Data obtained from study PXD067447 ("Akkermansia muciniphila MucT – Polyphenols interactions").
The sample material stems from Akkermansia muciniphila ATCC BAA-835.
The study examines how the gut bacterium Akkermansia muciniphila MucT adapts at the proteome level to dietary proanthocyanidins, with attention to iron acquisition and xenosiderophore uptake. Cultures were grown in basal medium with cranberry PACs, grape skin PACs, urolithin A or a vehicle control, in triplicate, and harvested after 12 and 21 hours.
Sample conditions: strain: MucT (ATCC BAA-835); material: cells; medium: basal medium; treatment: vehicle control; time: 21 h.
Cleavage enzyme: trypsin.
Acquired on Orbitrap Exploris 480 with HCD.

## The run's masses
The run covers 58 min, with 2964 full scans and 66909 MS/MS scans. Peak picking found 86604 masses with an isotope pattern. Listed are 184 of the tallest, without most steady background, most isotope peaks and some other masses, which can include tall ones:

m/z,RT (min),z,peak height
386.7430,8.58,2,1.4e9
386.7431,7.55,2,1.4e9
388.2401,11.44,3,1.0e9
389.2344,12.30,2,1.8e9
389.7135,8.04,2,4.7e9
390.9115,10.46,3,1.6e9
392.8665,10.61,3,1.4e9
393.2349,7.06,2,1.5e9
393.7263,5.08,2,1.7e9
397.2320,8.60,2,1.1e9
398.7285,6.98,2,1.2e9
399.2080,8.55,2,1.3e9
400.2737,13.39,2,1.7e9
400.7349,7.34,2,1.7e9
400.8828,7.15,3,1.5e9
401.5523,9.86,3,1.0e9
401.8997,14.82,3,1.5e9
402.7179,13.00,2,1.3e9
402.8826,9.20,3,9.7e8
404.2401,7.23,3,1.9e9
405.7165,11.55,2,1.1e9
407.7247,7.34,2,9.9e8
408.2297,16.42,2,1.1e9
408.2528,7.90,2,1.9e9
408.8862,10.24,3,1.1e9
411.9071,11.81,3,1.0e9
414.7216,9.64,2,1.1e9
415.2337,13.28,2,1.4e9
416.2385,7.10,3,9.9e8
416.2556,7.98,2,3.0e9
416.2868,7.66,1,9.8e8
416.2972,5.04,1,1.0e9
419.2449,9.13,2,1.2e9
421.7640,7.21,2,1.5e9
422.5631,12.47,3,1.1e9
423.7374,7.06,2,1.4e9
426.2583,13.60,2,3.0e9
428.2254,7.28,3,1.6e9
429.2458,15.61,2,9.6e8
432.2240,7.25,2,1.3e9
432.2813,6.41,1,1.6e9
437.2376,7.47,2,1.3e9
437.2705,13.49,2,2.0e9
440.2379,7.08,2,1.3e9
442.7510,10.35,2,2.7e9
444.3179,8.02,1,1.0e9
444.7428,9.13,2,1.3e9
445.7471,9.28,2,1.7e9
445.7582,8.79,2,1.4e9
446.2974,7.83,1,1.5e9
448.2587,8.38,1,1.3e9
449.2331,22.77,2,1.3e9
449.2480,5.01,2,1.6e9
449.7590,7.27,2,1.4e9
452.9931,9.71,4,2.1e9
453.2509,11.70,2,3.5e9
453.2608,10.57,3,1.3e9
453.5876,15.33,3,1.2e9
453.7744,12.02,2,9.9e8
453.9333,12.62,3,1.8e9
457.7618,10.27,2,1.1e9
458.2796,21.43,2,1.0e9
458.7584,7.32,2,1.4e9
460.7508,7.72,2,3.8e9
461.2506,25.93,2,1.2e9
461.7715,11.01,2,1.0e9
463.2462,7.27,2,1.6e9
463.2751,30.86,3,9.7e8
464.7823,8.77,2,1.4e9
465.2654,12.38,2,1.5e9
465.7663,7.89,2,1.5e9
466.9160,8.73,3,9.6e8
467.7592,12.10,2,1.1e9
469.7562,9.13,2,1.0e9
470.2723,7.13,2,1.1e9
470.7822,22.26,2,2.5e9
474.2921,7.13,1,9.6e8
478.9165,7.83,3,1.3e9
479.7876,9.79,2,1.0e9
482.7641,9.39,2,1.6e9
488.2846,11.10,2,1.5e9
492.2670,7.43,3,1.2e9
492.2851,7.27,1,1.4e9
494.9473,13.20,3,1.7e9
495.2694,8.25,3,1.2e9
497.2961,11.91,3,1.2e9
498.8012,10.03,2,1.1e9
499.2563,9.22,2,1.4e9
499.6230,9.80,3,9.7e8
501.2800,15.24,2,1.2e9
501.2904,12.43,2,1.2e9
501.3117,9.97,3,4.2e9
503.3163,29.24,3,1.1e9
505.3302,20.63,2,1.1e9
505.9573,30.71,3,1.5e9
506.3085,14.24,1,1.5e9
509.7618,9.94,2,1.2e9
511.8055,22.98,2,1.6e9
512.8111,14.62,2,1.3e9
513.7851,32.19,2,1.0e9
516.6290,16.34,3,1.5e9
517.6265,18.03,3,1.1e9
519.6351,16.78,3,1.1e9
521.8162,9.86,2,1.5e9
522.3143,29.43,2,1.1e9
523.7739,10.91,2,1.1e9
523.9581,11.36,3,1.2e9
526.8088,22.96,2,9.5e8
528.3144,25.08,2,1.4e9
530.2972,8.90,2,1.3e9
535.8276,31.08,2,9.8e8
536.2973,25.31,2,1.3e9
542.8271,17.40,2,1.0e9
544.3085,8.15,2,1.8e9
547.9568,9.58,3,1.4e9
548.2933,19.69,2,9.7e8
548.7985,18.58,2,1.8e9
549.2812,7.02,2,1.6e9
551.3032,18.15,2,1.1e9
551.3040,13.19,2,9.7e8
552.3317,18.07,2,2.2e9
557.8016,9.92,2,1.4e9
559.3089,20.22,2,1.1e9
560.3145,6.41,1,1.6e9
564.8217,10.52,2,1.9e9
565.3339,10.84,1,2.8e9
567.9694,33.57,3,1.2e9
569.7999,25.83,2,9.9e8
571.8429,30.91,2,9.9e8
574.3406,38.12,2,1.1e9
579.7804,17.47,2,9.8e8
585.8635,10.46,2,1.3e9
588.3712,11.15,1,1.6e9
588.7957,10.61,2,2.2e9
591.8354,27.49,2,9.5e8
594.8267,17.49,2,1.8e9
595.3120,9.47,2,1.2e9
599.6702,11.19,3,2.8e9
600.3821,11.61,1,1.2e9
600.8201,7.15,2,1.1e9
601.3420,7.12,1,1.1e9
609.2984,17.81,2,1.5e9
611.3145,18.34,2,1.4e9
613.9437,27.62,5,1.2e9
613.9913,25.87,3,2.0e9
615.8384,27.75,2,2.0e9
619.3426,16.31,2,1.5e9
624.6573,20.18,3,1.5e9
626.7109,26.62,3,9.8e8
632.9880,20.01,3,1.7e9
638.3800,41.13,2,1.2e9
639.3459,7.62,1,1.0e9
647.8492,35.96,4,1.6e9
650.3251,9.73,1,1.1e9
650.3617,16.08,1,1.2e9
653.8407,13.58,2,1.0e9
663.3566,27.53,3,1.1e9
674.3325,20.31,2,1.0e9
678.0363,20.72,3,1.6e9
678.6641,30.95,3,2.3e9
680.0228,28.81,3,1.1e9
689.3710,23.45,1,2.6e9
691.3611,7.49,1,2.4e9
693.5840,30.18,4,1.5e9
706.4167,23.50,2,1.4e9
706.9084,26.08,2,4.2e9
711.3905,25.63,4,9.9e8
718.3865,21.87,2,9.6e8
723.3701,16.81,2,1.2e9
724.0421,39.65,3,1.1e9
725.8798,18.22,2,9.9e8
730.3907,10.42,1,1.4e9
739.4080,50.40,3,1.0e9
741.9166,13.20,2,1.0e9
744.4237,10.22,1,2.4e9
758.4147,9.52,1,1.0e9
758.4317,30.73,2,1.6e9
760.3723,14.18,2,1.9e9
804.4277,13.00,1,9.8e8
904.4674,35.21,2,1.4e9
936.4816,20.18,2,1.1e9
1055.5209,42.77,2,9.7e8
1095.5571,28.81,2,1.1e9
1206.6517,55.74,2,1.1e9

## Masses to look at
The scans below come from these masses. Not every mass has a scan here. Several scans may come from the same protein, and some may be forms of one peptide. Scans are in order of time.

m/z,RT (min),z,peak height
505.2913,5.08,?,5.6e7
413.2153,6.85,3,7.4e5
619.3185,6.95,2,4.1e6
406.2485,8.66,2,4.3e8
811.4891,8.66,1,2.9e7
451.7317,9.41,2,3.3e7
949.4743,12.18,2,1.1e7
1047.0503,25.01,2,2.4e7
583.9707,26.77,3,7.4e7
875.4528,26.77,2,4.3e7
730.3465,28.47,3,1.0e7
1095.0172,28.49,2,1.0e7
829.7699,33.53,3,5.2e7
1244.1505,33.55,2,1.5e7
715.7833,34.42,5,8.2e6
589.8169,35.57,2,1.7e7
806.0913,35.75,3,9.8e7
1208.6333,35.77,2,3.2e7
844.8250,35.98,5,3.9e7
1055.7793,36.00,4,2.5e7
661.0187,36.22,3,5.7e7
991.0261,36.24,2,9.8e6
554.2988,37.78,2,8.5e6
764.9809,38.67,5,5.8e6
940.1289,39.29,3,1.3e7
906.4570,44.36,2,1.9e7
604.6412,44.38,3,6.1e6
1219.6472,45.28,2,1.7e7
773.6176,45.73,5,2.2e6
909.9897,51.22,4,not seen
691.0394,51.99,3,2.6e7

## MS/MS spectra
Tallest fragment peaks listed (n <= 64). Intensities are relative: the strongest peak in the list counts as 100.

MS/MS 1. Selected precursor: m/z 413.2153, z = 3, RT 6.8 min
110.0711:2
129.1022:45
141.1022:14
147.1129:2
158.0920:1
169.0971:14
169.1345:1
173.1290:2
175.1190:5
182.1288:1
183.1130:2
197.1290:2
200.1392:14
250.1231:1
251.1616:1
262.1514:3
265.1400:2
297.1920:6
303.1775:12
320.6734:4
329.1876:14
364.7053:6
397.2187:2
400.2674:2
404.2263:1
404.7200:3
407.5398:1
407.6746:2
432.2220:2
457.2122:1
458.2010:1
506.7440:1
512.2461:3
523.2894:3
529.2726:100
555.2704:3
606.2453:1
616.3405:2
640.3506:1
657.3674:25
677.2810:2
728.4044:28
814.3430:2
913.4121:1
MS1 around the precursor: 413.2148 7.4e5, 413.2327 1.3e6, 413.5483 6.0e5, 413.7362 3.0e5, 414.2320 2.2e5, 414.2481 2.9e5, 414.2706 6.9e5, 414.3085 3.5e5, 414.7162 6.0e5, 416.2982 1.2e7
Proposed peptide: KPVVHANDDSR
Probability: 90%
Other possibilities: none in contention
Peak identities: {"y1": 175.1190, "y10^2+": 555.2704, "y2": 262.1514, "y7": 814.3430, "y6": 677.2810, "y7^2+": 407.6746, "imm(H)": 110.0711, "y8": 913.4121, "prec-NH3^3+": 407.5398, "y9^2+": 506.7440, "y5": 606.2453, "y8^2+": 457.2122, "y1-NH3": 158.0920}

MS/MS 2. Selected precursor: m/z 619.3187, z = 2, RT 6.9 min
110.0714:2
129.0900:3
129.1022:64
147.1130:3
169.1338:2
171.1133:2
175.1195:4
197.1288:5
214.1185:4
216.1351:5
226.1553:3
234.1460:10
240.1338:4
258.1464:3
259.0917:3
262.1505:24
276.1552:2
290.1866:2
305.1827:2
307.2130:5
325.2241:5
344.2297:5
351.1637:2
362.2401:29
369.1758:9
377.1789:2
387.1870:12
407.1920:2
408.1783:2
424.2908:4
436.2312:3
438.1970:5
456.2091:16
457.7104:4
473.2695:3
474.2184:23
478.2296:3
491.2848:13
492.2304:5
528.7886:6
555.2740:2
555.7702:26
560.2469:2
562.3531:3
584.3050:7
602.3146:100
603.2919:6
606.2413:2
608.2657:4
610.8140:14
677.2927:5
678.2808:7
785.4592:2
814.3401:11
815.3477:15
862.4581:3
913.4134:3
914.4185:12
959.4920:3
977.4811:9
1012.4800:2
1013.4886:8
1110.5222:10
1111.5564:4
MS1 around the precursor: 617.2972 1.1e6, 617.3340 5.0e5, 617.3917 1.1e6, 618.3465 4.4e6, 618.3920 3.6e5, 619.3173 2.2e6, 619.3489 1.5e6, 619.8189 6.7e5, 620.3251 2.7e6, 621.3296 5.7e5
The same neutral mass as scan 1, in a different charge state and at about the same time. Shared peaks include scan 1's y1, y2, y5, y6, y7, y8 and y10^2+.
Proposed peptide: KPVVHANDDSR
Probability: 99%
Other possibilities: none in contention
Peak identities: {"y2": 262.1505, "prec-NH3^2+": 610.8140, "y7": 814.3401, "b3-H2O": 307.2130, "b3": 325.2241, "y6": 677.2927, "b4": 424.2908, "y1": 175.1195, "y8": 913.4134, "b2": 226.1553, "y3": 377.1789, "y10^2+": 555.2740, "y9": 1012.4800, "y5": 606.2413, "imm(H)": 110.0714}

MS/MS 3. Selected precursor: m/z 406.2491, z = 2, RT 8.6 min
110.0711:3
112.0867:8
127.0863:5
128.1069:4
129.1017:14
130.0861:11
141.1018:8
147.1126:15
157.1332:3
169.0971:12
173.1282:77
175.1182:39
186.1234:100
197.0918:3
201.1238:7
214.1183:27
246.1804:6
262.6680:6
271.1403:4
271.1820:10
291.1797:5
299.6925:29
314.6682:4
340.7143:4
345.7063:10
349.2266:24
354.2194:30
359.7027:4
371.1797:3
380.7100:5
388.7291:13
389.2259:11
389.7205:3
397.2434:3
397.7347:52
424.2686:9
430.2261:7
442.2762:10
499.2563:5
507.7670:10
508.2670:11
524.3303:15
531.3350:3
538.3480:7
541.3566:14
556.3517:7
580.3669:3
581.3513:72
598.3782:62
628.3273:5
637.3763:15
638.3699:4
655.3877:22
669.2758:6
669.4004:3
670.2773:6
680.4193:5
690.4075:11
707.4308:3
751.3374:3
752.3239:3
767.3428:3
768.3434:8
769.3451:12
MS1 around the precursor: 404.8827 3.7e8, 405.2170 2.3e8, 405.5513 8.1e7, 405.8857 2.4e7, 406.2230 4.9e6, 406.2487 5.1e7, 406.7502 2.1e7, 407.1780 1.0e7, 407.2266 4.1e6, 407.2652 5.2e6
Proposed peptide: NVGPIRR
Probability: 98%
Other possibilities: none in contention
Peak identities: {"a2": 186.1234, "y5-NH3": 581.3513, "y5": 598.3782, "prec-NH3^2+": 397.7347, "y1": 175.1182, "y5^2+": 299.6925, "b2": 214.1183, "y6^2+": 349.2266, "y4-NH3": 524.3303, "b6": 637.3763, "y4": 541.3566, "y4^2+": 271.1820, "int GPIR": 424.2686, "imm(R-NH3)": 112.0867, "y4-NH3^2+": 262.6680, "y5-NH3^2+": 291.1797, "y6-NH3": 680.4193, "b3": 271.1403, "y6-NH3^2+": 340.7143, "prec-H2O^2+": 397.2434, "b2-NH3": 197.0918}

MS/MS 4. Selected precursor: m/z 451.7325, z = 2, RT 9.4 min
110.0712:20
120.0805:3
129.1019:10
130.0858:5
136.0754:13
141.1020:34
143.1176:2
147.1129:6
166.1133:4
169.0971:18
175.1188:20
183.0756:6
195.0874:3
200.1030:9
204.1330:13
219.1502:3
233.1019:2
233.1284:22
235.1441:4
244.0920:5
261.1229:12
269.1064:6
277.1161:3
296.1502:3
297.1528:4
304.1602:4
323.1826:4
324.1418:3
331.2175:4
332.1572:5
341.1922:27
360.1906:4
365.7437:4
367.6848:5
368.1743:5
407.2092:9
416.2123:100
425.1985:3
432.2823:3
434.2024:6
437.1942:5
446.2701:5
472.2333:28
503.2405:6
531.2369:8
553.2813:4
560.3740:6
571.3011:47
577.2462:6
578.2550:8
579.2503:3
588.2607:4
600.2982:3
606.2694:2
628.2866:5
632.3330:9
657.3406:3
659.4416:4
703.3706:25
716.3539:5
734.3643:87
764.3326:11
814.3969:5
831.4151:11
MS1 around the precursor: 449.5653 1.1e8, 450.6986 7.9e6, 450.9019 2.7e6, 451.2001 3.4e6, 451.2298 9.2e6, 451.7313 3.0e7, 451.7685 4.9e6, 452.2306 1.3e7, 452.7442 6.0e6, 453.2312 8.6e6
Proposed peptide: APYVMHGK
Probability: 99%
Other possibilities: none in contention
Peak identities: {"y7^2+": 416.2123, "y6": 734.3643, "y5": 571.3011, "a2": 141.1020, "y4": 472.2333, "y3": 341.1922, "int PY-CO": 233.1284, "imm(H)": 110.0712, "b2": 169.0971, "y2": 204.1330, "imm(Y)": 136.0754, "int PY": 261.1229, "y7": 831.4151, "y1-H2O": 129.1019, "int YVMH": 531.2369, "y1": 147.1129, "int MH": 269.1064, "int VMH": 368.1743, "int PYVMH": 628.2866, "y1-NH3": 130.0858, "b3": 332.1572, "y7-NH3": 814.3969, "y6^2+": 367.6848, "y3-H2O": 323.1826, "int PYV": 360.1906, "int VMHG": 425.1985, "int HG": 195.0874}
Probably mixed in: GDAVKVSVK/2 at m/z 451.77, with b3 244.0920, y4 432.2823, y5 560.3740, y6 659.4416

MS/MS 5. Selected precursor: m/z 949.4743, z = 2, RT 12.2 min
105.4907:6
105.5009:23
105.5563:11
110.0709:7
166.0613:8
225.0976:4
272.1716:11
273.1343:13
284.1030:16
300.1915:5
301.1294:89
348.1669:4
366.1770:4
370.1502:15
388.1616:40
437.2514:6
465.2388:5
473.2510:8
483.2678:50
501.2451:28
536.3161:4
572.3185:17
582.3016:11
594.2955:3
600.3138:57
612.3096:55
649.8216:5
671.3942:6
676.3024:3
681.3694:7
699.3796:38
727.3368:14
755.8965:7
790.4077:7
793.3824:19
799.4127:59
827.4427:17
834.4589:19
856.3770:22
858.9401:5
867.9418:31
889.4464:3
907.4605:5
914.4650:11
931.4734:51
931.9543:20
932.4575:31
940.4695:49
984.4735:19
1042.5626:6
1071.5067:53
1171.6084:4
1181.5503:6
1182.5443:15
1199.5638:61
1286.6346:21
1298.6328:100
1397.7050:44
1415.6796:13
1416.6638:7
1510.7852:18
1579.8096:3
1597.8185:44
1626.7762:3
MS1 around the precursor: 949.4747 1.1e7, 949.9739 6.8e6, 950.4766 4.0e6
Proposed peptide: YHSLVVQSKEDEPNPR
Probability: 99%
Other possibilities: none in contention
Peak identities: {"y11": 1298.6328, "b2": 301.1294, "y10": 1199.5638, "y14^2+": 799.4127, "b5": 600.3138, "y5": 612.3096, "y9": 1071.5067, "y4": 483.2678, "prec-H2O^2+": 940.4695, "y14": 1597.8185, "y12": 1397.7050, "b3": 388.1616, "b6": 699.3796, "y15^2+": 867.9418, "b4": 501.2451, "y7": 856.3770, "b11": 1286.6346, "y8": 984.4735, "y13": 1510.7852, "a5": 572.3185, "b7": 827.4427, "b3-H2O": 370.1502, "y10-NH3": 1182.5443, "y6": 727.3368, "a2": 273.1343, "b12": 1415.6796, "b5-H2O": 582.3016, "y2": 272.1716, "b8": 914.4650, "a4": 473.2510, "b6-H2O": 681.3694, "y13^2+": 755.8965, "imm(H)": 110.0709, "y14-H2O^2+": 790.4077, "y10-H2O": 1181.5503, "b9": 1042.5626, "int HSLV": 437.2514, "int SLV": 300.1915, "y11^2+": 649.8216, "y15-H2O^2+": 858.9401, "int HS": 225.0976, "b10": 1171.6084, "y5-H2O": 594.2955, "y14-H2O": 1579.8096, "b14": 1626.7762}

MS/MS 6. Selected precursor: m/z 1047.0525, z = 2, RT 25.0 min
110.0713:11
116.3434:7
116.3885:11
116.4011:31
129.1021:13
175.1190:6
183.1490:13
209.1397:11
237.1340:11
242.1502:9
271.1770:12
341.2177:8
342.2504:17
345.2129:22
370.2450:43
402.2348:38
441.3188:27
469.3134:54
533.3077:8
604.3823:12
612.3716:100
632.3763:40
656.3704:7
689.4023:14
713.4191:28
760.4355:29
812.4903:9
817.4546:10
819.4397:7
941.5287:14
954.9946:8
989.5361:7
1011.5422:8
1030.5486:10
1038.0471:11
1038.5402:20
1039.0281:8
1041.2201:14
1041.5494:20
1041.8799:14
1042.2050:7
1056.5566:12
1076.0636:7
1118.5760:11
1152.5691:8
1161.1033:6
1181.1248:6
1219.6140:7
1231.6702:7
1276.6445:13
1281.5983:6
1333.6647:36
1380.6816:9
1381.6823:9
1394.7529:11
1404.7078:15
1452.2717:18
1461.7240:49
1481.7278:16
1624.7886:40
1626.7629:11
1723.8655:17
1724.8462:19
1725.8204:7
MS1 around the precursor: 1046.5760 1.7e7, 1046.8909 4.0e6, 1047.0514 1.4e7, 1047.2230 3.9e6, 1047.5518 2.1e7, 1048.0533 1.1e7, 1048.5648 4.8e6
Proposed peptide: KAAVVYGAGGYDEVTPLGPTK
Probability: 99%
Other possibilities: none in contention
Peak identities: {"y6": 612.3716, "b5": 469.3134, "y15": 1461.7240, "b4": 370.2450, "y16": 1624.7886, "b6": 632.3763, "y4": 402.2348, "y13": 1333.6647, "b8": 760.4355, "y7": 713.4191, "a5": 441.3188, "y3": 345.2129, "prec-NH3^2+": 1038.5402, "a4": 342.2504, "y17": 1723.8655, "b15": 1481.7278, "y14": 1404.7078, "y9": 941.5287, "b7": 689.4023, "y1-H2O": 129.1021, "y12": 1276.6445, "y10": 1056.5566, "a6": 604.3823, "b3": 271.1770, "prec-H2O^2+": 1038.0471, "b9": 817.4546, "y8": 812.4903, "int AAV": 242.1502, "b14 isotope": 1381.6823, "b14": 1380.6816, "b12": 1152.5691, "int AAVV": 341.2177, "y11": 1219.6140}

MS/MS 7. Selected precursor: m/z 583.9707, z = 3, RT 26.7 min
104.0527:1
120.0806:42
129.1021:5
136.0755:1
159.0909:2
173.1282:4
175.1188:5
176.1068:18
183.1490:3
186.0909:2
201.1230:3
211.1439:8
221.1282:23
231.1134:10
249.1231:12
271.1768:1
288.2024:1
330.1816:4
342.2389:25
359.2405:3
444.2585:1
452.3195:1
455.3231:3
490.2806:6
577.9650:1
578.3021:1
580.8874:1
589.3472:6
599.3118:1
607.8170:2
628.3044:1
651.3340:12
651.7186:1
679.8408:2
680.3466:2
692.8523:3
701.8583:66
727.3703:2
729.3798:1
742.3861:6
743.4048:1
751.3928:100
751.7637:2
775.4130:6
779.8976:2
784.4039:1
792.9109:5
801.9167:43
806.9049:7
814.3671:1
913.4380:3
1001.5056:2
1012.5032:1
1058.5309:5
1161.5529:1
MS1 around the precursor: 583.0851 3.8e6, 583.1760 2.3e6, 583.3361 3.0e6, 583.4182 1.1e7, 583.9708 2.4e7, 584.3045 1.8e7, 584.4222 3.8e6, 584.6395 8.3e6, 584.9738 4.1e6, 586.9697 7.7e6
Proposed peptide: FTVTSRGPEGEVMALR
Probability: 99%
Other possibilities: none in contention
Peak identities: {"y14^2+": 751.3928, "y13^2+": 701.8583, "y15^2+": 801.9167, "imm(F)": 120.0806, "a2": 221.1282, "y12^2+": 651.3340, "b2": 249.1231, "b2-H2O": 231.1134, "y7": 775.4130, "y4": 490.2806, "y14-H2O^2+": 742.3861, "y5": 589.3472, "y1": 175.1188, "y10": 1058.5309, "y15-H2O^2+": 792.9109, "int TV-CO": 173.1282, "b3-H2O": 330.1816, "y13-H2O^2+": 692.8523, "y3": 359.2405, "int TV": 201.1230, "y11^2+": 607.8170, "y9": 1001.5056, "b11": 1161.5529, "prec-H2O^3+ isotope": 578.3021, "imm(M)": 104.0527, "y2-NH3": 271.1768, "int VTSR": 444.2585, "y2": 288.2024, "prec-H2O^3+": 577.9650}

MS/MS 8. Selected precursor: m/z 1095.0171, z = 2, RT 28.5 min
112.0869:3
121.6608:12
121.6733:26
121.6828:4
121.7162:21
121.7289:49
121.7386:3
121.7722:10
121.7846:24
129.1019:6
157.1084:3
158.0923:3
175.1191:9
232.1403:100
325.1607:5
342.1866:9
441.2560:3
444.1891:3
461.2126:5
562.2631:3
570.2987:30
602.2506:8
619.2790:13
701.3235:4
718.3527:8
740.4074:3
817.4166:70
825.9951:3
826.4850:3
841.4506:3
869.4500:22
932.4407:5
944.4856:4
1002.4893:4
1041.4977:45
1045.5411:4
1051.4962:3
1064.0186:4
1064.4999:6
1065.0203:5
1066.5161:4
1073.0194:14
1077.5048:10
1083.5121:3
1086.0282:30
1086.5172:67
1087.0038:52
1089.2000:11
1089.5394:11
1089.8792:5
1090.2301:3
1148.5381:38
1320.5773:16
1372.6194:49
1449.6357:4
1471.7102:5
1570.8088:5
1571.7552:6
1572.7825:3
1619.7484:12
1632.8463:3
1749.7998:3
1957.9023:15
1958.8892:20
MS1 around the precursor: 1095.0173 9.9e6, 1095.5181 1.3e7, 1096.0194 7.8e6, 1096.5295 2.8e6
Proposed peptide: ANRVEGLEGDCIDVVGTGGDGR
Probability: 99%
Other possibilities: none in contention
Peak identities: {"y2": 232.1403, "y9": 817.4166, "prec-NH3^2+": 1086.5172, "b13": 1372.6194, "b10": 1041.4977, "y12": 1148.5381, "b5": 570.2987, "prec-H2O^2+": 1086.0282, "b8": 869.4500, "b20 isotope": 1958.8892, "y14": 1320.5773, "b20": 1957.9023, "y7": 619.2790, "y17": 1619.7484, "y1": 175.1191, "b3": 342.1866, "y7-NH3": 602.2506, "y8": 718.3527, "y5": 461.2126, "b3-NH3": 325.1607, "y10": 932.4407, "b14": 1471.7102, "y20^2+": 1002.4893, "y15": 1449.6357, "y8-NH3": 701.3235, "y11": 1045.5411, "y6": 562.2631, "imm(R-NH3)": 112.0869, "y5-NH3": 444.1891, "a8": 841.4506, "b4": 441.2560, "a2": 158.0923, "b7": 740.4074, "y1-H2O": 157.1084}

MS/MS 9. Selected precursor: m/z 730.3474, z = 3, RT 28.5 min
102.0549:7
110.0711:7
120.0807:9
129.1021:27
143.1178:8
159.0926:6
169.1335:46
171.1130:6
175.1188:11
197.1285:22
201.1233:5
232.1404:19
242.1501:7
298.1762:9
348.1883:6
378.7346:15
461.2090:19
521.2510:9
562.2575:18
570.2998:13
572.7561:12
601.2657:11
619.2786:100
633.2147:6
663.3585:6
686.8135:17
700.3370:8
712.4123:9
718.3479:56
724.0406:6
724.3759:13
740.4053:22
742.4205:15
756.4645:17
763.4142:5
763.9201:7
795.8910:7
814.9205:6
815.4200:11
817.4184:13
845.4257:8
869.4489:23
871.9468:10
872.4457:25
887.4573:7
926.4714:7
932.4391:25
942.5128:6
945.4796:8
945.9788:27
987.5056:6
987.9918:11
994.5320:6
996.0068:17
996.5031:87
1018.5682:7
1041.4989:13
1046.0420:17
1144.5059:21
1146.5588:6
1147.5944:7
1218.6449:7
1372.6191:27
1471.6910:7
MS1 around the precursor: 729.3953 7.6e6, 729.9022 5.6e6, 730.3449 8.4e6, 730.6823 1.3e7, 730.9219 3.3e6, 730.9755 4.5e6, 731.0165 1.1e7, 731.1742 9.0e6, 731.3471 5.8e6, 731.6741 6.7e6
The same neutral mass as scan 8, in a different charge state and at about the same time. Recurring here: scan 8's y1, y2, y5, y6, y7, y8, y9 and y10.
Proposed peptide: ANRVEGLEGDCIDVVGTGGDGR
Probability: 99%
Other possibilities: none in contention
Peak identities: {"y7": 619.2786, "y8": 718.3479, "b13": 1372.6191, "y10": 932.4391, "b8": 869.4489, "b7": 740.4053, "b11": 1144.5059, "y2": 232.1404, "y5": 461.2090, "y6": 562.2575, "b13^2+": 686.8135, "b10": 1041.4989, "b5": 570.2998, "y9": 817.4184, "b11^2+": 572.7561, "y7-H2O": 601.2657, "y1": 175.1188, "b10^2+": 521.2510, "a7": 712.4123, "y8-H2O": 700.3370, "int GL-CO": 143.1178, "b9": 926.4714, "imm(E)": 102.0549, "b14": 1471.6910, "int GL": 171.1130}

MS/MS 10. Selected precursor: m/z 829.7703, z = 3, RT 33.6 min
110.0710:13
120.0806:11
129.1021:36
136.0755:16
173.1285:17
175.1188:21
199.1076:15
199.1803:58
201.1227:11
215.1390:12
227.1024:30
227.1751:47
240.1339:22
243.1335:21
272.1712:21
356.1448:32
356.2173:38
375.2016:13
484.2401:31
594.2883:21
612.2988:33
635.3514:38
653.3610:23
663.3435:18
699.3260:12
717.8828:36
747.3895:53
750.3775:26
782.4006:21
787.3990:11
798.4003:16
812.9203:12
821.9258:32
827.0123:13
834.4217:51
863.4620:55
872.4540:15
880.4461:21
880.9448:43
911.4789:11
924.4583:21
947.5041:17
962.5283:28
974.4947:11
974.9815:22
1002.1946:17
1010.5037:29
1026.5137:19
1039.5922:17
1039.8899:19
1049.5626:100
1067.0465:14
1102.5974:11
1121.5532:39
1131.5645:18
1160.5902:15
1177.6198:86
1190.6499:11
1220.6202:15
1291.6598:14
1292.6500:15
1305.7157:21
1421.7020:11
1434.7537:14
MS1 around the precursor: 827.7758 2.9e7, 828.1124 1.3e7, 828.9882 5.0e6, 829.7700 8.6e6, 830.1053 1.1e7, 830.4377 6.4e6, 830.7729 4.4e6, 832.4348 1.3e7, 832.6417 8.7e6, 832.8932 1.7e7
Proposed peptide: ILELATSPELEAVC[Propionamide]ISPGPSHPR
Probability: 90%
Other possibilities: none in contention
Peak identities: {"a2": 199.1803, "y7": 747.3895, "y8": 834.4217, "b2": 227.1751, "y16^2+ isotope": 880.9448, "y10": 1121.5532, "b3": 356.2173, "y2": 272.1712, "y1": 175.1188, "y16^2+": 880.4461, "y9": 947.5041, "y11": 1220.6202, "y12": 1291.6598, "imm(H)": 110.0710}

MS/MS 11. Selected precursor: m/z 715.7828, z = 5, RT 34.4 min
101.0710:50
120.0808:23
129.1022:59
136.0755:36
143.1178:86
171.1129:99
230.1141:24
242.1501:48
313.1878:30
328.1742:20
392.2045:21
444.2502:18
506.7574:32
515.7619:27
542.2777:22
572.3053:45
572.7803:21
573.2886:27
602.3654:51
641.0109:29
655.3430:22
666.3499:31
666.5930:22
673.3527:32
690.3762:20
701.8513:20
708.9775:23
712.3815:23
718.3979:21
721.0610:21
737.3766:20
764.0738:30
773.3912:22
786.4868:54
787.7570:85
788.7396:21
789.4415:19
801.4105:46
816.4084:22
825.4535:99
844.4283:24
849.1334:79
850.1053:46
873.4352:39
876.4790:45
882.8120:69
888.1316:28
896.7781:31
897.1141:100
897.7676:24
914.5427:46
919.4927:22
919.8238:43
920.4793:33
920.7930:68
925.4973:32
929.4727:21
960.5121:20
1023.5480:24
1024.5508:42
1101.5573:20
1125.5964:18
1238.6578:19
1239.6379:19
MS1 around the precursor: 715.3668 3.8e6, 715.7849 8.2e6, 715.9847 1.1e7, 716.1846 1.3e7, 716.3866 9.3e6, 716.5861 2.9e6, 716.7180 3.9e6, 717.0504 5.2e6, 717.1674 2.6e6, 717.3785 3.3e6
Proposed peptide: unknown
Some peaks fit a peptide that may have been co-isolated: VAAAVETSDKEAAAAAYNTFSSAVDKAAK/4 at m/z 715.11, with b2 171.1129, b3 242.1501, b4 313.1878, y8 789.4415, y9 876.4790, y10 1023.5480

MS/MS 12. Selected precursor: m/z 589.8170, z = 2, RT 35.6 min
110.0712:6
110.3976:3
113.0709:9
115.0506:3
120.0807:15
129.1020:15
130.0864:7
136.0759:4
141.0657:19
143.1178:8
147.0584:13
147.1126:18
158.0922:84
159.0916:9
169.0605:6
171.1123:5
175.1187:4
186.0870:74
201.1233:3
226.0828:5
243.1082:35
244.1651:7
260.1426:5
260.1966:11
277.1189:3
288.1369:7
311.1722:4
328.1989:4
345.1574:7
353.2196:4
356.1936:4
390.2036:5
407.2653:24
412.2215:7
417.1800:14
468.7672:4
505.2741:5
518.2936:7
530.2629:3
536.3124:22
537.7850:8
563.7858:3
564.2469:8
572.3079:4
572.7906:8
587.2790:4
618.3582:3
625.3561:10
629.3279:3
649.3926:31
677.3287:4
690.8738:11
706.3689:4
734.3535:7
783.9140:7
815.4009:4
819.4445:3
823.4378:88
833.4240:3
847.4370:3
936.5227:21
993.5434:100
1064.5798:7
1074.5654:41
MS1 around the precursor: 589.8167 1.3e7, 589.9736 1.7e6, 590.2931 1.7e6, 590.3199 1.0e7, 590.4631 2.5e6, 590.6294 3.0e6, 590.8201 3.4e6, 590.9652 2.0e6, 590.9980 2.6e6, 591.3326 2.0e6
Proposed peptide: NAGLC[Propionamide]LEFLK
Probability: 90%
Other possibilities: none in contention
Peak identities: {"y8": 993.5434, "y6": 823.4378, "a2": 158.0922, "b2": 186.0870, "b3": 243.1082, "y5": 649.3926, "y3": 407.2653, "y4": 536.3124, "y7": 936.5227, "y1": 147.1126, "y1-H2O": 129.1020, "imm(F)": 120.0807, "int C[Propionamide]LE": 417.1800, "y2": 260.1966, "int C[Propionamide]LEF": 564.2469, "int GL-CO": 143.1178, "int LC[Propionamide]": 288.1369, "y6^2+": 412.2215, "int GLC[Propionamide]": 345.1574, "y1-NH3": 130.0864, "y9": 1064.5798, "y4-H2O": 518.2936, "b2-NH3": 169.0605, "int LC[Propionamide]-CO": 260.1426, "b3-NH3": 226.0828, "int LEF": 390.2036, "int GL": 171.1123, "b4": 356.1936, "y7^2+": 468.7672, "a4": 328.1989, "int LC[Propionamide]LE": 530.2629, "int EF": 277.1189}

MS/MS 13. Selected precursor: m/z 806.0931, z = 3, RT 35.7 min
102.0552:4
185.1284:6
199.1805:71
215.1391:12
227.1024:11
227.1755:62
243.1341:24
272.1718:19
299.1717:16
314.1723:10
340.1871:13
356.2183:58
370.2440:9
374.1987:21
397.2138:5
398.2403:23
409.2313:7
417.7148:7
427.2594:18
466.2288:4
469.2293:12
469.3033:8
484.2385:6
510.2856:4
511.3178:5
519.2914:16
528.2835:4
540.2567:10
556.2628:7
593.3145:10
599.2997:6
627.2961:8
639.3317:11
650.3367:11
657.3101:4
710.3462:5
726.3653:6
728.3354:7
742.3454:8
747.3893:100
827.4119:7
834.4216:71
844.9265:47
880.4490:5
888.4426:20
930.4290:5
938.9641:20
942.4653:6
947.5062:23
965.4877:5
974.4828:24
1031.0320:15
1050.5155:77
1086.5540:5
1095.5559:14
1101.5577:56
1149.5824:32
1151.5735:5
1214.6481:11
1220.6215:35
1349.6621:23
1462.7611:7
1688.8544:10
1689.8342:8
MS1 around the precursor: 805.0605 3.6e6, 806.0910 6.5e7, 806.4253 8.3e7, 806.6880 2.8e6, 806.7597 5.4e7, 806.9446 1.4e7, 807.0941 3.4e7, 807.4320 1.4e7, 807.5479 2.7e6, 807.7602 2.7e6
Against scan 10, this peptide measures about 71.03 Da lighter. Shared peaks include scan 10's b2, b3, y2, y7, y8 and y9. Moved by the same mass, divided by the ion's charge: scan 10's y10 to 1050.5155, y11 to 1149.5824, y12 to 1220.6215, y16^2+ to 844.9265.
Proposed peptide: ILELATSPELEAVCISPGPSHPR
Probability: 99%
Other possibilities: none in contention
Peak identities: {"y7": 747.3893, "y10": 1050.5155, "y8": 834.4216, "a2": 199.1805, "b2": 227.1755, "b3": 356.2183, "y16^2+": 844.9265, "y12": 1220.6215, "y11": 1149.5824, "int LE": 243.1341, "y19^2+": 974.4828, "y9": 947.5062, "y13": 1349.6621, "y7^2+": 374.1987, "y18^2+": 938.9641, "y17^2+": 888.4426, "y2": 272.1718, "y20^2+": 1031.0320, "y21^2+": 1095.5559, "int PEL": 340.1871, "int LE-CO": 215.1391, "int PELE": 469.2293, "int PELEAV": 639.3317, "y6": 650.3367, "int PE": 227.1024, "int ELA": 314.1723, "y16": 1688.8544, "y5": 593.3145, "b4": 469.3033, "y14": 1462.7611, "y8^2+": 417.7148, "y3": 409.2313, "y19-H2O^2+": 965.4877, "imm(E)": 102.0552}
Probably mixed in: ALNVLPEDLQPFQK/2 at m/z 806.44, with b2 185.1284, b3 299.1717, b4 398.2403, y4 519.2914, y9 1101.5577, y10 1214.6481

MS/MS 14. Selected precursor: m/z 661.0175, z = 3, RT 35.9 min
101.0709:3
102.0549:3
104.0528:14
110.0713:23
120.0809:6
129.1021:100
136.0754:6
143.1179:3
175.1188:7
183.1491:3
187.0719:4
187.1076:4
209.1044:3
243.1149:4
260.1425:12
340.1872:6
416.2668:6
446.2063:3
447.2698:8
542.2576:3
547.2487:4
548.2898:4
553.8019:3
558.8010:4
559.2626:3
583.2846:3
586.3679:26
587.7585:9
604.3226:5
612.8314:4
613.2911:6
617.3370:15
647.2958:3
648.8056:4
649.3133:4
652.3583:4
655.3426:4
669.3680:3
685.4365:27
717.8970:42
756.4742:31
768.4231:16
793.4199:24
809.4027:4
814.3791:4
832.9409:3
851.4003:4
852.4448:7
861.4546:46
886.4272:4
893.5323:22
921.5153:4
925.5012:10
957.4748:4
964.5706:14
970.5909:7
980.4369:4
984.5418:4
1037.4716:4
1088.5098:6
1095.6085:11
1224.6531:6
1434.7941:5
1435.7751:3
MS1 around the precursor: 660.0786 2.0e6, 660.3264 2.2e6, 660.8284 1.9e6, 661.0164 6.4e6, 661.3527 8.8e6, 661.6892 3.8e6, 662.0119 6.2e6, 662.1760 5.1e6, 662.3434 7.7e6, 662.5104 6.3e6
Proposed peptide: MKGETPLEMAHAVGIALGR
Probability: 99%
Other possibilities: none in contention
Peak identities: {"y17^2+": 861.4546, "y14^2+": 717.8970, "y8": 756.4742, "y7": 685.4365, "y6": 586.3679, "imm(H)": 110.0713, "y9": 893.5323, "y15^2+": 768.4231, "y18^3+": 617.3370, "imm(M)": 104.0528, "y10": 964.5706, "b2": 260.1425, "y11": 1095.6085, "y18^2+": 925.5012, "y9^2+": 447.2698, "y1": 175.1188, "y17-H2O^2+": 852.4448, "b10": 1088.5098, "int PLE": 340.1872, "y4": 416.2668, "b11^2+": 613.2911, "y12": 1224.6531, "y12-NH3^2+": 604.3226, "y14": 1434.7941, "y12^2+": 612.8314, "int GE": 187.0719, "b8": 886.4272, "b12^2+ isotope": 649.3133, "b5": 547.2487, "b12^2+": 648.8056, "b2-NH3": 243.1149, "prec-NH3^3+": 655.3426, "y16^2+": 832.9409, "b4": 446.2063, "y13^2+": 669.3680, "imm(E)": 102.0549, "int AH": 209.1044}

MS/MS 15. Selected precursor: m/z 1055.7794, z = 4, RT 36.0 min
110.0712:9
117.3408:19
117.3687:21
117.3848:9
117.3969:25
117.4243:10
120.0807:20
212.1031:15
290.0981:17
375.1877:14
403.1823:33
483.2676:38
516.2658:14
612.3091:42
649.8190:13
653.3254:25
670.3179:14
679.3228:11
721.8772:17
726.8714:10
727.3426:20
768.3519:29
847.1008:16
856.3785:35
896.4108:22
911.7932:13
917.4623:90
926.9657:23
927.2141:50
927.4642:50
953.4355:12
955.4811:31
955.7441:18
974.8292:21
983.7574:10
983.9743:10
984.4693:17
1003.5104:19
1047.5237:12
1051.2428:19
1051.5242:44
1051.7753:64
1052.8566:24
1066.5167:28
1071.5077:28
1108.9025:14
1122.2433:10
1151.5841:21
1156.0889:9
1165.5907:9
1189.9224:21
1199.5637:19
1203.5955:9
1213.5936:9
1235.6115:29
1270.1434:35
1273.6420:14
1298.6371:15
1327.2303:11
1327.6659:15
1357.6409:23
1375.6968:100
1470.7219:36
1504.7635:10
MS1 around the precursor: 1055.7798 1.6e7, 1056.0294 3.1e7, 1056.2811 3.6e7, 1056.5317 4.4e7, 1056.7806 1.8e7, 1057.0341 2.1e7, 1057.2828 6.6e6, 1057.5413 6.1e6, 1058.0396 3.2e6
Compared with scan 5, the neutral mass is about 2322.15 Da heavier. Shared peaks include scan 5's y5, y6, y7, y8, y9, y10, y11 and y11^2+.
Proposed peptide: SSDIIHDGAGLFSGLPNPMTVGRYHSLVVQSKEDEPNPR
Probability: 99%
Other possibilities: none in contention
Peak identities: {"y24^2+": 1375.6968, "y24^3+": 917.4623, "prec-NH3^4+ isotope": 1051.7753, "prec-NH3^4+": 1051.5242, "y5": 612.3091, "y4": 483.2676, "b15": 1470.7219, "y7": 856.3785, "y22^2+": 1270.1434, "b4": 403.1823, "y34^3+": 1235.6115, "b7": 768.3519, "b11": 1066.5167, "y9": 1071.5077, "b6": 653.3254, "b14": 1357.6409, "b9": 896.4108, "y32^3+": 1151.5841, "y33^3+": 1189.9224, "b28^3+": 974.8292, "y6": 727.3426, "imm(F)": 120.0807, "y10": 1199.5637, "y8": 984.4693, "b3": 290.0981, "y22^3+": 847.1008, "int PN": 212.1031, "y11": 1298.6371, "a4": 375.1877, "b14-H2O^2+": 670.3179, "y30^3+": 1108.9025, "b5": 516.2658, "y11^2+": 649.8190, "b10": 953.4355, "y18-NH3^2+": 1047.5237, "b14^2+": 679.3228, "b32^3+": 1122.2433, "imm(H)": 110.0712, "y20^2+": 1156.0889, "b34^3+": 1203.5955, "b12": 1213.5936}

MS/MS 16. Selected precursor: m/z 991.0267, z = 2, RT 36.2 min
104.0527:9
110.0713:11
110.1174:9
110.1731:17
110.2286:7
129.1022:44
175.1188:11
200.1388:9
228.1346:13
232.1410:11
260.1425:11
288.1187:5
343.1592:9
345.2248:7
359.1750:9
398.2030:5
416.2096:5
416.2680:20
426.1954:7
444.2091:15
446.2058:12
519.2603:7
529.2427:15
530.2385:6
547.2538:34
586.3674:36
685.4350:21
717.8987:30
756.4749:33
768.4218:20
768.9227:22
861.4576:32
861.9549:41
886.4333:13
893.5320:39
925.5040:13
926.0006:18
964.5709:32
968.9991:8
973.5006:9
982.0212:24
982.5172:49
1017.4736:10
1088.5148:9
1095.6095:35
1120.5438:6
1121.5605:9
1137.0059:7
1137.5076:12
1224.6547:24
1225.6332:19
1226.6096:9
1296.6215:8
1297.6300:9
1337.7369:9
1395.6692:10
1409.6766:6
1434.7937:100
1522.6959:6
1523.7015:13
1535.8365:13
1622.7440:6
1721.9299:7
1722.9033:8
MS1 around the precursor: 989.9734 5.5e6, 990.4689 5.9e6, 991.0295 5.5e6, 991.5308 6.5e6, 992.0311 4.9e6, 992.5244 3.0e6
Same neutral mass as scan 14, at another charge and at about the same time. Shared peaks include scan 14's y10, y11, y12, y14, y14^2+, y15^2+, y17^2+ and y18^2+.
Proposed peptide: MKGETPLEMAHAVGIALGR
Probability: 99%
Other possibilities: none in contention
Peak identities: {"y14": 1434.7937, "prec-NH3^2+": 982.5172, "y17^2+ isotope": 861.9549, "y9": 893.5320, "y6": 586.3674, "y11": 1095.6095, "b5": 547.2538, "y8": 756.4749, "y17^2+": 861.4576, "y10": 964.5709, "y14^2+": 717.8987, "prec-H2O^2+": 982.0212, "y12": 1224.6547, "y15^2+ isotope": 768.9227, "y7": 685.4350, "y15^2+": 768.4218, "y18^2+ isotope": 926.0006, "b5-H2O": 529.2427, "b8": 886.4333, "y18^2+": 925.5040, "int AVG": 228.1346, "y15": 1535.8365, "b4": 446.2058, "b2": 260.1425, "y1": 175.1188, "y2": 232.1410, "imm(H)": 110.0713, "b9": 1017.4736, "b13": 1395.6692, "imm(M)": 104.0527, "b10": 1088.5148, "b12 isotope": 1297.6300, "y13": 1337.7369, "b12": 1296.6215, "y3": 345.2248, "a5": 519.2603, "int GET": 288.1187}

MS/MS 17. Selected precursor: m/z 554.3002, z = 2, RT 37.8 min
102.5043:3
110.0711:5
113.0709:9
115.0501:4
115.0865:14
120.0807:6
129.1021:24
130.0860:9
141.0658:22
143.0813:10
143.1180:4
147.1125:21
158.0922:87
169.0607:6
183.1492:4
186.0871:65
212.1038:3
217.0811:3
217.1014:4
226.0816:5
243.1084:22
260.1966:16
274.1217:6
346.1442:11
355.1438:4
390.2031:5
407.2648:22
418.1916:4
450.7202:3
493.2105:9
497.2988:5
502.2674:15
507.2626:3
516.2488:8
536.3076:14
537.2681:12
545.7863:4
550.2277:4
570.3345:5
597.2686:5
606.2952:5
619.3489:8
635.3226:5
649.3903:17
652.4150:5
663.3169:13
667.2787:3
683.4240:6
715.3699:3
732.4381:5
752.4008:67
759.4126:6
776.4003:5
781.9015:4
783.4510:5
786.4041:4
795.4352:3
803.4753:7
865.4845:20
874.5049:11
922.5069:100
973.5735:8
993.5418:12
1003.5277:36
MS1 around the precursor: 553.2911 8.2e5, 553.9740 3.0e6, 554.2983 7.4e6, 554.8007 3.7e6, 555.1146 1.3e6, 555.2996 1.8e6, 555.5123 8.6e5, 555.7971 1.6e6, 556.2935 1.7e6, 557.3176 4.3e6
Compared with scan 12, the neutral mass is about 71.03 Da lighter. Recurring here: scan 12's b2, b3, y1, y2, y3, y4 and y5. Shifted by that mass: that scan's y6 to 752.4008, y7 to 865.4845, y8 to 922.5069, y9 to 993.5418.
Proposed peptide: NAGLCLEFLK
Probability: 99%
Other possibilities: none in contention
Peak identities: {"y8": 922.5069, "a2": 158.0922, "y6": 752.4008, "b2": 186.0871, "y1-H2O": 129.1021, "y3": 407.2648, "b3": 243.1084, "y1": 147.1125, "y7": 865.4845, "y5": 649.3903, "y2": 260.1966, "y4": 536.3076, "y9": 993.5418, "int CLE": 346.1442, "int CLEF": 493.2105, "y1-NH3": 130.0860, "int GLC": 274.1217, "b2-NH3": 169.0607, "imm(F)": 120.0807, "b3-NH3": 226.0816, "int LEF": 390.2031, "int LC": 217.1014, "prec-NH3^2+": 545.7863}
Probably mixed in: AATDEAKVAALMEVLK/3 at m/z 553.97, with b2 143.0813, y5 619.3489, b8 786.4041, y8 874.5049, y9 973.5735

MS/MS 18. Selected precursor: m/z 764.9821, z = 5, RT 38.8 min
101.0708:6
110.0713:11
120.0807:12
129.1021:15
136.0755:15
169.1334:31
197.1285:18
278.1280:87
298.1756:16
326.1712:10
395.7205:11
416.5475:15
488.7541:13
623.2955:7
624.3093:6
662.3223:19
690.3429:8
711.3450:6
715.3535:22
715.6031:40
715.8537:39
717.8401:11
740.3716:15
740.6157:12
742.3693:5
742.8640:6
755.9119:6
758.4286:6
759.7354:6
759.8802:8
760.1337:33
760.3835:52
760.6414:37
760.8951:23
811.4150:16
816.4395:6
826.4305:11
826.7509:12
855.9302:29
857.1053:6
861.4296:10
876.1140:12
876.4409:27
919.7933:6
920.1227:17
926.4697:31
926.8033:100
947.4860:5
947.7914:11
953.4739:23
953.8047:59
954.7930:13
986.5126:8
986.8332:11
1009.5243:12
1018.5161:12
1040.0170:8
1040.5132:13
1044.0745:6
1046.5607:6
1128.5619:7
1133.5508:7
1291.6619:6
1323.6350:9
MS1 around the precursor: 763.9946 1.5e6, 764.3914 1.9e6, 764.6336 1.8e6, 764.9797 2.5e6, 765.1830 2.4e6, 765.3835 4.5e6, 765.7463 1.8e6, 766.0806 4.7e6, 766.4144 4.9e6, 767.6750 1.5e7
Proposed peptide: MMIIHNGRLTPMSLDPLDYGIQPCNPEELAVHSK via the M+1 peak
Probability: 85%
Other possibilities: none in contention
Peak identities: {"b15^2+": 855.9302, "b8": 953.4739, "y12^2+": 662.3223, "y15^2+": 811.4150, "b6": 740.3716, "imm(Y)": 136.0755, "y1-H2O": 129.1021, "b18^2+": 1018.5161, "y9": 1009.5243, "imm(H)": 110.0713, "y13-NH3^2+": 717.8401, "y12": 1323.6350, "b20^2+": 1128.5619, "imm(Q)": 101.0708, "y20^3+": 742.3693}

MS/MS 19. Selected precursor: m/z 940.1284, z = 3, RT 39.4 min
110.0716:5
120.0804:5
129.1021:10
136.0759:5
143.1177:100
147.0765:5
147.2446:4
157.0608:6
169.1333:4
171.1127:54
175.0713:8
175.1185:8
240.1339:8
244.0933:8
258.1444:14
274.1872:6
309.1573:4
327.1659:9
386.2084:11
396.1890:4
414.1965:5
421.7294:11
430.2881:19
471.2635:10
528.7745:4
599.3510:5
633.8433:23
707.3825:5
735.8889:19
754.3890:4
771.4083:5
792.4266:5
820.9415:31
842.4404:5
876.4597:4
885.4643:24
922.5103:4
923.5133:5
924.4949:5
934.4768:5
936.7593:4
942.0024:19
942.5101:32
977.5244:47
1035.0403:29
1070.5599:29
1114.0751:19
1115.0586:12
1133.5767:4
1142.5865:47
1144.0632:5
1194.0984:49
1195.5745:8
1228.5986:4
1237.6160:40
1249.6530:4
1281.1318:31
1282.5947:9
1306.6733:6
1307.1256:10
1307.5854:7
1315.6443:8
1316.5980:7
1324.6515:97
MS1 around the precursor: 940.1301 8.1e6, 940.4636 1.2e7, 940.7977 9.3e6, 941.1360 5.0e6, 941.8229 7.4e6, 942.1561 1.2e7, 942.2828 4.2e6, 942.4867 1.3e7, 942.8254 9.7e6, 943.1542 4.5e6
Proposed peptide: AVSSSCGSADALEGLGFPLDVAPEDVRR
Probability: 99%
Other possibilities: none in contention
Peak identities: {"a2": 143.1177, "y26^2+": 1324.6515, "b2": 171.1127, "y23^2+": 1194.0984, "y18^2+": 977.5244, "y22^2+": 1142.5865, "y24^2+": 1237.6160, "y17^2+ isotope": 942.5101, "y25^2+": 1281.1318, "y15^2+": 820.9415, "y20^2+": 1070.5599, "y19^2+": 1035.0403, "y16^2+": 885.4643, "y11^2+": 633.8433, "y13^2+": 735.8889, "y3": 430.2881, "y17^2+": 942.0024, "y21^2+": 1114.0751, "b3": 258.1444, "y7^2+": 421.7294, "y6^2+": 386.2084, "y8^2+": 471.2635, "b4-H2O": 327.1659, "y26-H2O^2+": 1315.6443, "y1": 175.1185, "int SS": 175.0713, "b3-H2O": 240.1339, "int SS-H2O": 157.0608, "imm(F)": 120.0804, "int SS-CO": 147.0765, "y8-H2O": 923.5133, "b5-H2O": 414.1965, "y7": 842.4404, "y12^2+": 707.3825, "y14^2+": 792.4266, "y6": 771.4083, "y8-NH3": 924.4949, "y24-H2O^2+": 1228.5986, "y9^2+": 528.7745, "y6-NH3": 754.3890, "y11-NH3": 1249.6530, "y22-H2O^2+": 1133.5767, "y16-H2O^2+": 876.4597}

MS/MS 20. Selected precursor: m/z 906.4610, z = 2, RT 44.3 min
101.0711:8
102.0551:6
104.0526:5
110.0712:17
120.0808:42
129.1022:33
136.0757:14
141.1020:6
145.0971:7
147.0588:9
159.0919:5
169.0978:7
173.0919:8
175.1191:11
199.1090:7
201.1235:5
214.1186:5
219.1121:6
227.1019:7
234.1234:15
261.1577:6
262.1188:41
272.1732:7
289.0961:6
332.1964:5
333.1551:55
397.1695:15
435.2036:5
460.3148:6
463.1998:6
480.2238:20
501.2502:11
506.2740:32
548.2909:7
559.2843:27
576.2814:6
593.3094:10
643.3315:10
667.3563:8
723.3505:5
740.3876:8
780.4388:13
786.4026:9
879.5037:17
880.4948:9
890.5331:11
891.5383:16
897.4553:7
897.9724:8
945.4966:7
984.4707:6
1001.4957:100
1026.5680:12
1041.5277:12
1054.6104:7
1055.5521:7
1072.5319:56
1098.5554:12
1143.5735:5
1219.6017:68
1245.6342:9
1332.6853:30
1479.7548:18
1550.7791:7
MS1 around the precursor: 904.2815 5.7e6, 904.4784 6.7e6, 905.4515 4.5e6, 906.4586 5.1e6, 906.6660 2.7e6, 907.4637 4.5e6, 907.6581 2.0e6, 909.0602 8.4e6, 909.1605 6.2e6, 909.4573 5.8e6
Proposed peptide: NFAFLFAPNFHPSFR
Probability: 90%
Other possibilities: none in contention
Peak identities: {"y8": 1001.4957, "y10": 1219.6017, "y9": 1072.5319, "b3": 333.1551, "imm(F)": 120.0808, "b2": 262.1188, "y4": 506.2740, "y11": 1332.6853, "b4": 480.2238, "y12": 1479.7548, "imm(H)": 110.0712, "a2": 234.1234, "y8^2+": 501.2502, "y1": 175.1191, "y5": 643.3315, "b5": 593.3094, "y13": 1550.7791, "prec-H2O^2+": 897.4553, "int AP": 169.0978, "y8-NH3": 984.4707, "int AP-CO": 141.1020, "b4-NH3": 463.1998, "int FL": 261.1577, "int FA": 219.1121, "b5-NH3": 576.2814, "b6-NH3": 723.3505, "int AFL": 332.1964}

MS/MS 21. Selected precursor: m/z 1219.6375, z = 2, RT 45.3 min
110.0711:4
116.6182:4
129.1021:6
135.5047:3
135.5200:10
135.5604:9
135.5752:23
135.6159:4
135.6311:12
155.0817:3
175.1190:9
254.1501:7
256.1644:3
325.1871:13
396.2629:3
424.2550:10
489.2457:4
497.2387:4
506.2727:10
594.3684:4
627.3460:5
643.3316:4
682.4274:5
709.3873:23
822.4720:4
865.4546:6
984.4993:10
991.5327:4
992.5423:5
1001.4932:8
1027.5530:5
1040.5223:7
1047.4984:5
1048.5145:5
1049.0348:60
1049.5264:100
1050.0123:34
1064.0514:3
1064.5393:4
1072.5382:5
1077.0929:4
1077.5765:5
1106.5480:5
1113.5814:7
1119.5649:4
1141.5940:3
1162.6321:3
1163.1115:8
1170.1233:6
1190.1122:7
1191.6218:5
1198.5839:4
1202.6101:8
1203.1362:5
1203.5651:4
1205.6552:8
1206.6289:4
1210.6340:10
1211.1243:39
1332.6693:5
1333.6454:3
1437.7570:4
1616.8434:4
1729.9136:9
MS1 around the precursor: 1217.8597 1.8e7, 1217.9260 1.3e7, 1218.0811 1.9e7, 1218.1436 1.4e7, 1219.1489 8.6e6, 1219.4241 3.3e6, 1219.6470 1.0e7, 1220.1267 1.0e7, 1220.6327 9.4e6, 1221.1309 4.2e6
Compared with scan 20, the neutral mass is about 626.35 Da heavier. Shared peaks include that scan's y1, y4, y5, y8, y9 and y11.
Proposed peptide: LLDERNFAFLFAPNFHPSFR
Probability: 90%
Other possibilities: none in contention
Peak identities: {"y17^2+": 1049.0348, "prec-NH3^2+": 1211.1243, "b18-H2O^2+": 1050.0123, "prec-H2O^2+": 1210.6340, "y16^2+": 984.4993, "y4": 506.2727, "y1": 175.1190, "b10-NH3": 1202.6101, "y8": 1001.4932, "y17-NH3^2+": 1040.5223, "y9": 1072.5382, "b9": 1106.5480, "y11": 1332.6693, "b5": 627.3460, "imm(H)": 110.0711, "b12": 1437.7570, "y4-NH3": 489.2457, "y5": 643.3316}

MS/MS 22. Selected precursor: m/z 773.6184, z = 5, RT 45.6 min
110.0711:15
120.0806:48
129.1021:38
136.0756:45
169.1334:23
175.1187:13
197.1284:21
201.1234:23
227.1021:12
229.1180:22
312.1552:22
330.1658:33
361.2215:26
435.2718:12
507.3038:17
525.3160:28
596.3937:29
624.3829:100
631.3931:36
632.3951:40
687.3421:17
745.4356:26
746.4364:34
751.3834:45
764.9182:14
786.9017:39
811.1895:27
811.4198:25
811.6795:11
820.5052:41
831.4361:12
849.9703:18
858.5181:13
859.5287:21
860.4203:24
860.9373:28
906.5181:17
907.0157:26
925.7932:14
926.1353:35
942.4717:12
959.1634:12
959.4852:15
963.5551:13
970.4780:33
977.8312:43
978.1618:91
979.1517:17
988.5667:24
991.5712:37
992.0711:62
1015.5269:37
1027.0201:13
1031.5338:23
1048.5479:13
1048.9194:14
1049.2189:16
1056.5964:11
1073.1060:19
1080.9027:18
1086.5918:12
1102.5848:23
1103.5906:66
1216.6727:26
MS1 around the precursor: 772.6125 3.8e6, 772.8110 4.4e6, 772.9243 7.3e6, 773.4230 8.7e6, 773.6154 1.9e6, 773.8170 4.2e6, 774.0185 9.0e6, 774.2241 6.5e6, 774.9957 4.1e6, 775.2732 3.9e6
Proposed peptide: RLPASVPVLGVC[Propionamide]LGHQLLGYFAGAEVSRAPYVMHGK
Probability: 35%
Other possibilities: none in contention
Peak identities: {"b6": 624.3829, "y27^3+ isotope": 978.1618, "b19^2+ isotope": 992.0711, "imm(F)": 120.0806, "imm(Y)": 136.0756, "y14^2+": 751.3834, "y27^3+": 977.8312, "b8": 820.5052, "y15^2+": 786.9017, "y1-H2O": 129.1021, "b19^2+": 991.5712, "y28^3+": 1015.5269, "y25^3+ isotope": 926.1353, "y18^2+": 970.4780, "b5": 525.3160, "b17^2+ isotope": 907.0157, "b7^2+": 361.2215, "int VP-CO": 169.1334, "int EV-CO": 201.1234, "int EV": 229.1180, "int VP": 197.1284, "b20^2+": 1073.1060, "b16^2+": 849.9703, "y30^3+": 1080.9027, "b5-H2O": 507.3038, "b17^2+": 906.5181, "imm(H)": 110.0711, "y25^3+": 925.7932, "b3-H2O^2+": 175.1187, "y19^2+": 1027.0201, "y29^3+": 1048.5479}

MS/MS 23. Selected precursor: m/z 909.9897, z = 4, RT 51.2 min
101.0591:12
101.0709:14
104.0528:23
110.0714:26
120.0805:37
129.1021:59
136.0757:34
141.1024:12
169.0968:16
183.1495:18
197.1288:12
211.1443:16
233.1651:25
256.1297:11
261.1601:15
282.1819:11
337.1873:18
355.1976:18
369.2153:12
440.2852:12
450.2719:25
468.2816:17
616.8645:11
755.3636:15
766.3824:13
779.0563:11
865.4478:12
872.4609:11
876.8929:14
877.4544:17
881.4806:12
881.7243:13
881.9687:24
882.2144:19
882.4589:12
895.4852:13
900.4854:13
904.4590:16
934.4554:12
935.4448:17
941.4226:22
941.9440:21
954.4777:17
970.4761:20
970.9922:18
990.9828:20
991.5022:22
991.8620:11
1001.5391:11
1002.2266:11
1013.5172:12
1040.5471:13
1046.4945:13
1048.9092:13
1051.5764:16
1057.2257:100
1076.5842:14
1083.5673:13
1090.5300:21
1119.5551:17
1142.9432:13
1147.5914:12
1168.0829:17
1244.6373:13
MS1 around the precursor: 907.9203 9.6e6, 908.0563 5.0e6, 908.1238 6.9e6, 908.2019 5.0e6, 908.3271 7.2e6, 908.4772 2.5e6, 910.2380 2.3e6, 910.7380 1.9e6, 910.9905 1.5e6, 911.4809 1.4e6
Proposed peptide: LPASVPVLGVCLGHQLLGYFAGAEVSRAPYVMHGK
Probability: 90%
Other possibilities: none in contention
Peak identities: {"y30^3+": 1057.2257, "y1-H2O": 129.1021, "imm(F)": 120.0805, "imm(Y)": 136.0757, "imm(H)": 110.0714, "b5-H2O": 450.2719, "imm(M)": 104.0528, "y18^2+": 970.4761, "a2": 183.1495, "int PASV": 355.1976, "b5": 468.2816, "b2": 211.1443, "imm(Q)": 101.0709, "y11": 1244.6373, "y20^2+": 1083.5673, "y33^3+": 1142.9432, "b4": 369.2153, "a5": 440.2852, "y21^2+": 1147.5914, "b3": 282.1819, "int PAS": 256.1297, "y28^3+": 991.8620}

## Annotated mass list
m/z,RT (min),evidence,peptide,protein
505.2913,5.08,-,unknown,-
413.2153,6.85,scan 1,KPVVHANDDSR,trpD
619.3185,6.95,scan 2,KPVVHANDDSR,trpD
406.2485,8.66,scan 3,NVGPIRR,trpD
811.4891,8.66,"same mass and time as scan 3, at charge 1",NVGPIRR,trpD
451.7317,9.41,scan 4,APYVMHGK,trpD
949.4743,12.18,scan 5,YHSLVVQSKEDEPNPR,trpD
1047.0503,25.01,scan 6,KAAVVYGAGGYDEVTPLGPTK,trpD
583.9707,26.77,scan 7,FTVTSRGPEGEVMALR,trpD
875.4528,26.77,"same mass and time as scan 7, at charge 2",FTVTSRGPEGEVMALR,trpD
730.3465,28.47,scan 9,ANRVEGLEGDCIDVVGTGGDGR,trpD
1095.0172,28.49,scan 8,ANRVEGLEGDCIDVVGTGGDGR,trpD
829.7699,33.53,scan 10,ILELATSPELEAVC[Propionamide]ISPGPSHPR,trpD
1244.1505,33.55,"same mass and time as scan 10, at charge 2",ILELATSPELEAVC[Propionamide]ISPGPSHPR,trpD
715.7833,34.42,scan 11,unknown,-
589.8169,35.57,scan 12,NAGLC[Propionamide]LEFLK,trpD
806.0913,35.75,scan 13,ILELATSPELEAVCISPGPSHPR,trpD
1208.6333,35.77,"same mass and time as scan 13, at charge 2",ILELATSPELEAVCISPGPSHPR,trpD
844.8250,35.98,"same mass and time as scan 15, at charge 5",SSDIIHDGAGLFSGLPNPMTVGRYHSLVVQSKEDEPNPR,trpD
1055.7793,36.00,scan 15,SSDIIHDGAGLFSGLPNPMTVGRYHSLVVQSKEDEPNPR,trpD
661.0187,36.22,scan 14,MKGETPLEMAHAVGIALGR,trpD
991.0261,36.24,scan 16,MKGETPLEMAHAVGIALGR,trpD
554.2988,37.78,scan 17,NAGLCLEFLK,trpD
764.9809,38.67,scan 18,MMIIHNGRLTPMSLDPLDYGIQPCNPEELAVHSK via the M+1 peak,trpD
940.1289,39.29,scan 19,AVSSSCGSADALEGLGFPLDVAPEDVRR,trpD
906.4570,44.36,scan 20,NFAFLFAPNFHPSFR,trpD
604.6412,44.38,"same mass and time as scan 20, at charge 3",NFAFLFAPNFHPSFR,trpD
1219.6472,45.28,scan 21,LLDERNFAFLFAPNFHPSFR,trpD
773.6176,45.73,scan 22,RLPASVPVLGVC[Propionamide]LGHQLLGYFAGAEVSRAPYVMHGK (only a guess),"trpD, if the peptide is right"
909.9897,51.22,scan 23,LPASVPVLGVCLGHQLLGYFAGAEVSRAPYVMHGK,trpD
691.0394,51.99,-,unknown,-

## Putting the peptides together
- Scans 1, 2, 3, 4, 5, 6, 7, 8, 9, 10, 12, 13, 14, 15, 16, 17, 18, 19, 20, 21 and 23: 16 peptides of Anthranilate phosphoribosyltransferase (trpD, B2ULG6). These scans cover residues 25-68, 70-159, 245-285, 312-366 and 413-467 of its 530 residues. Scan 22 may belong here too.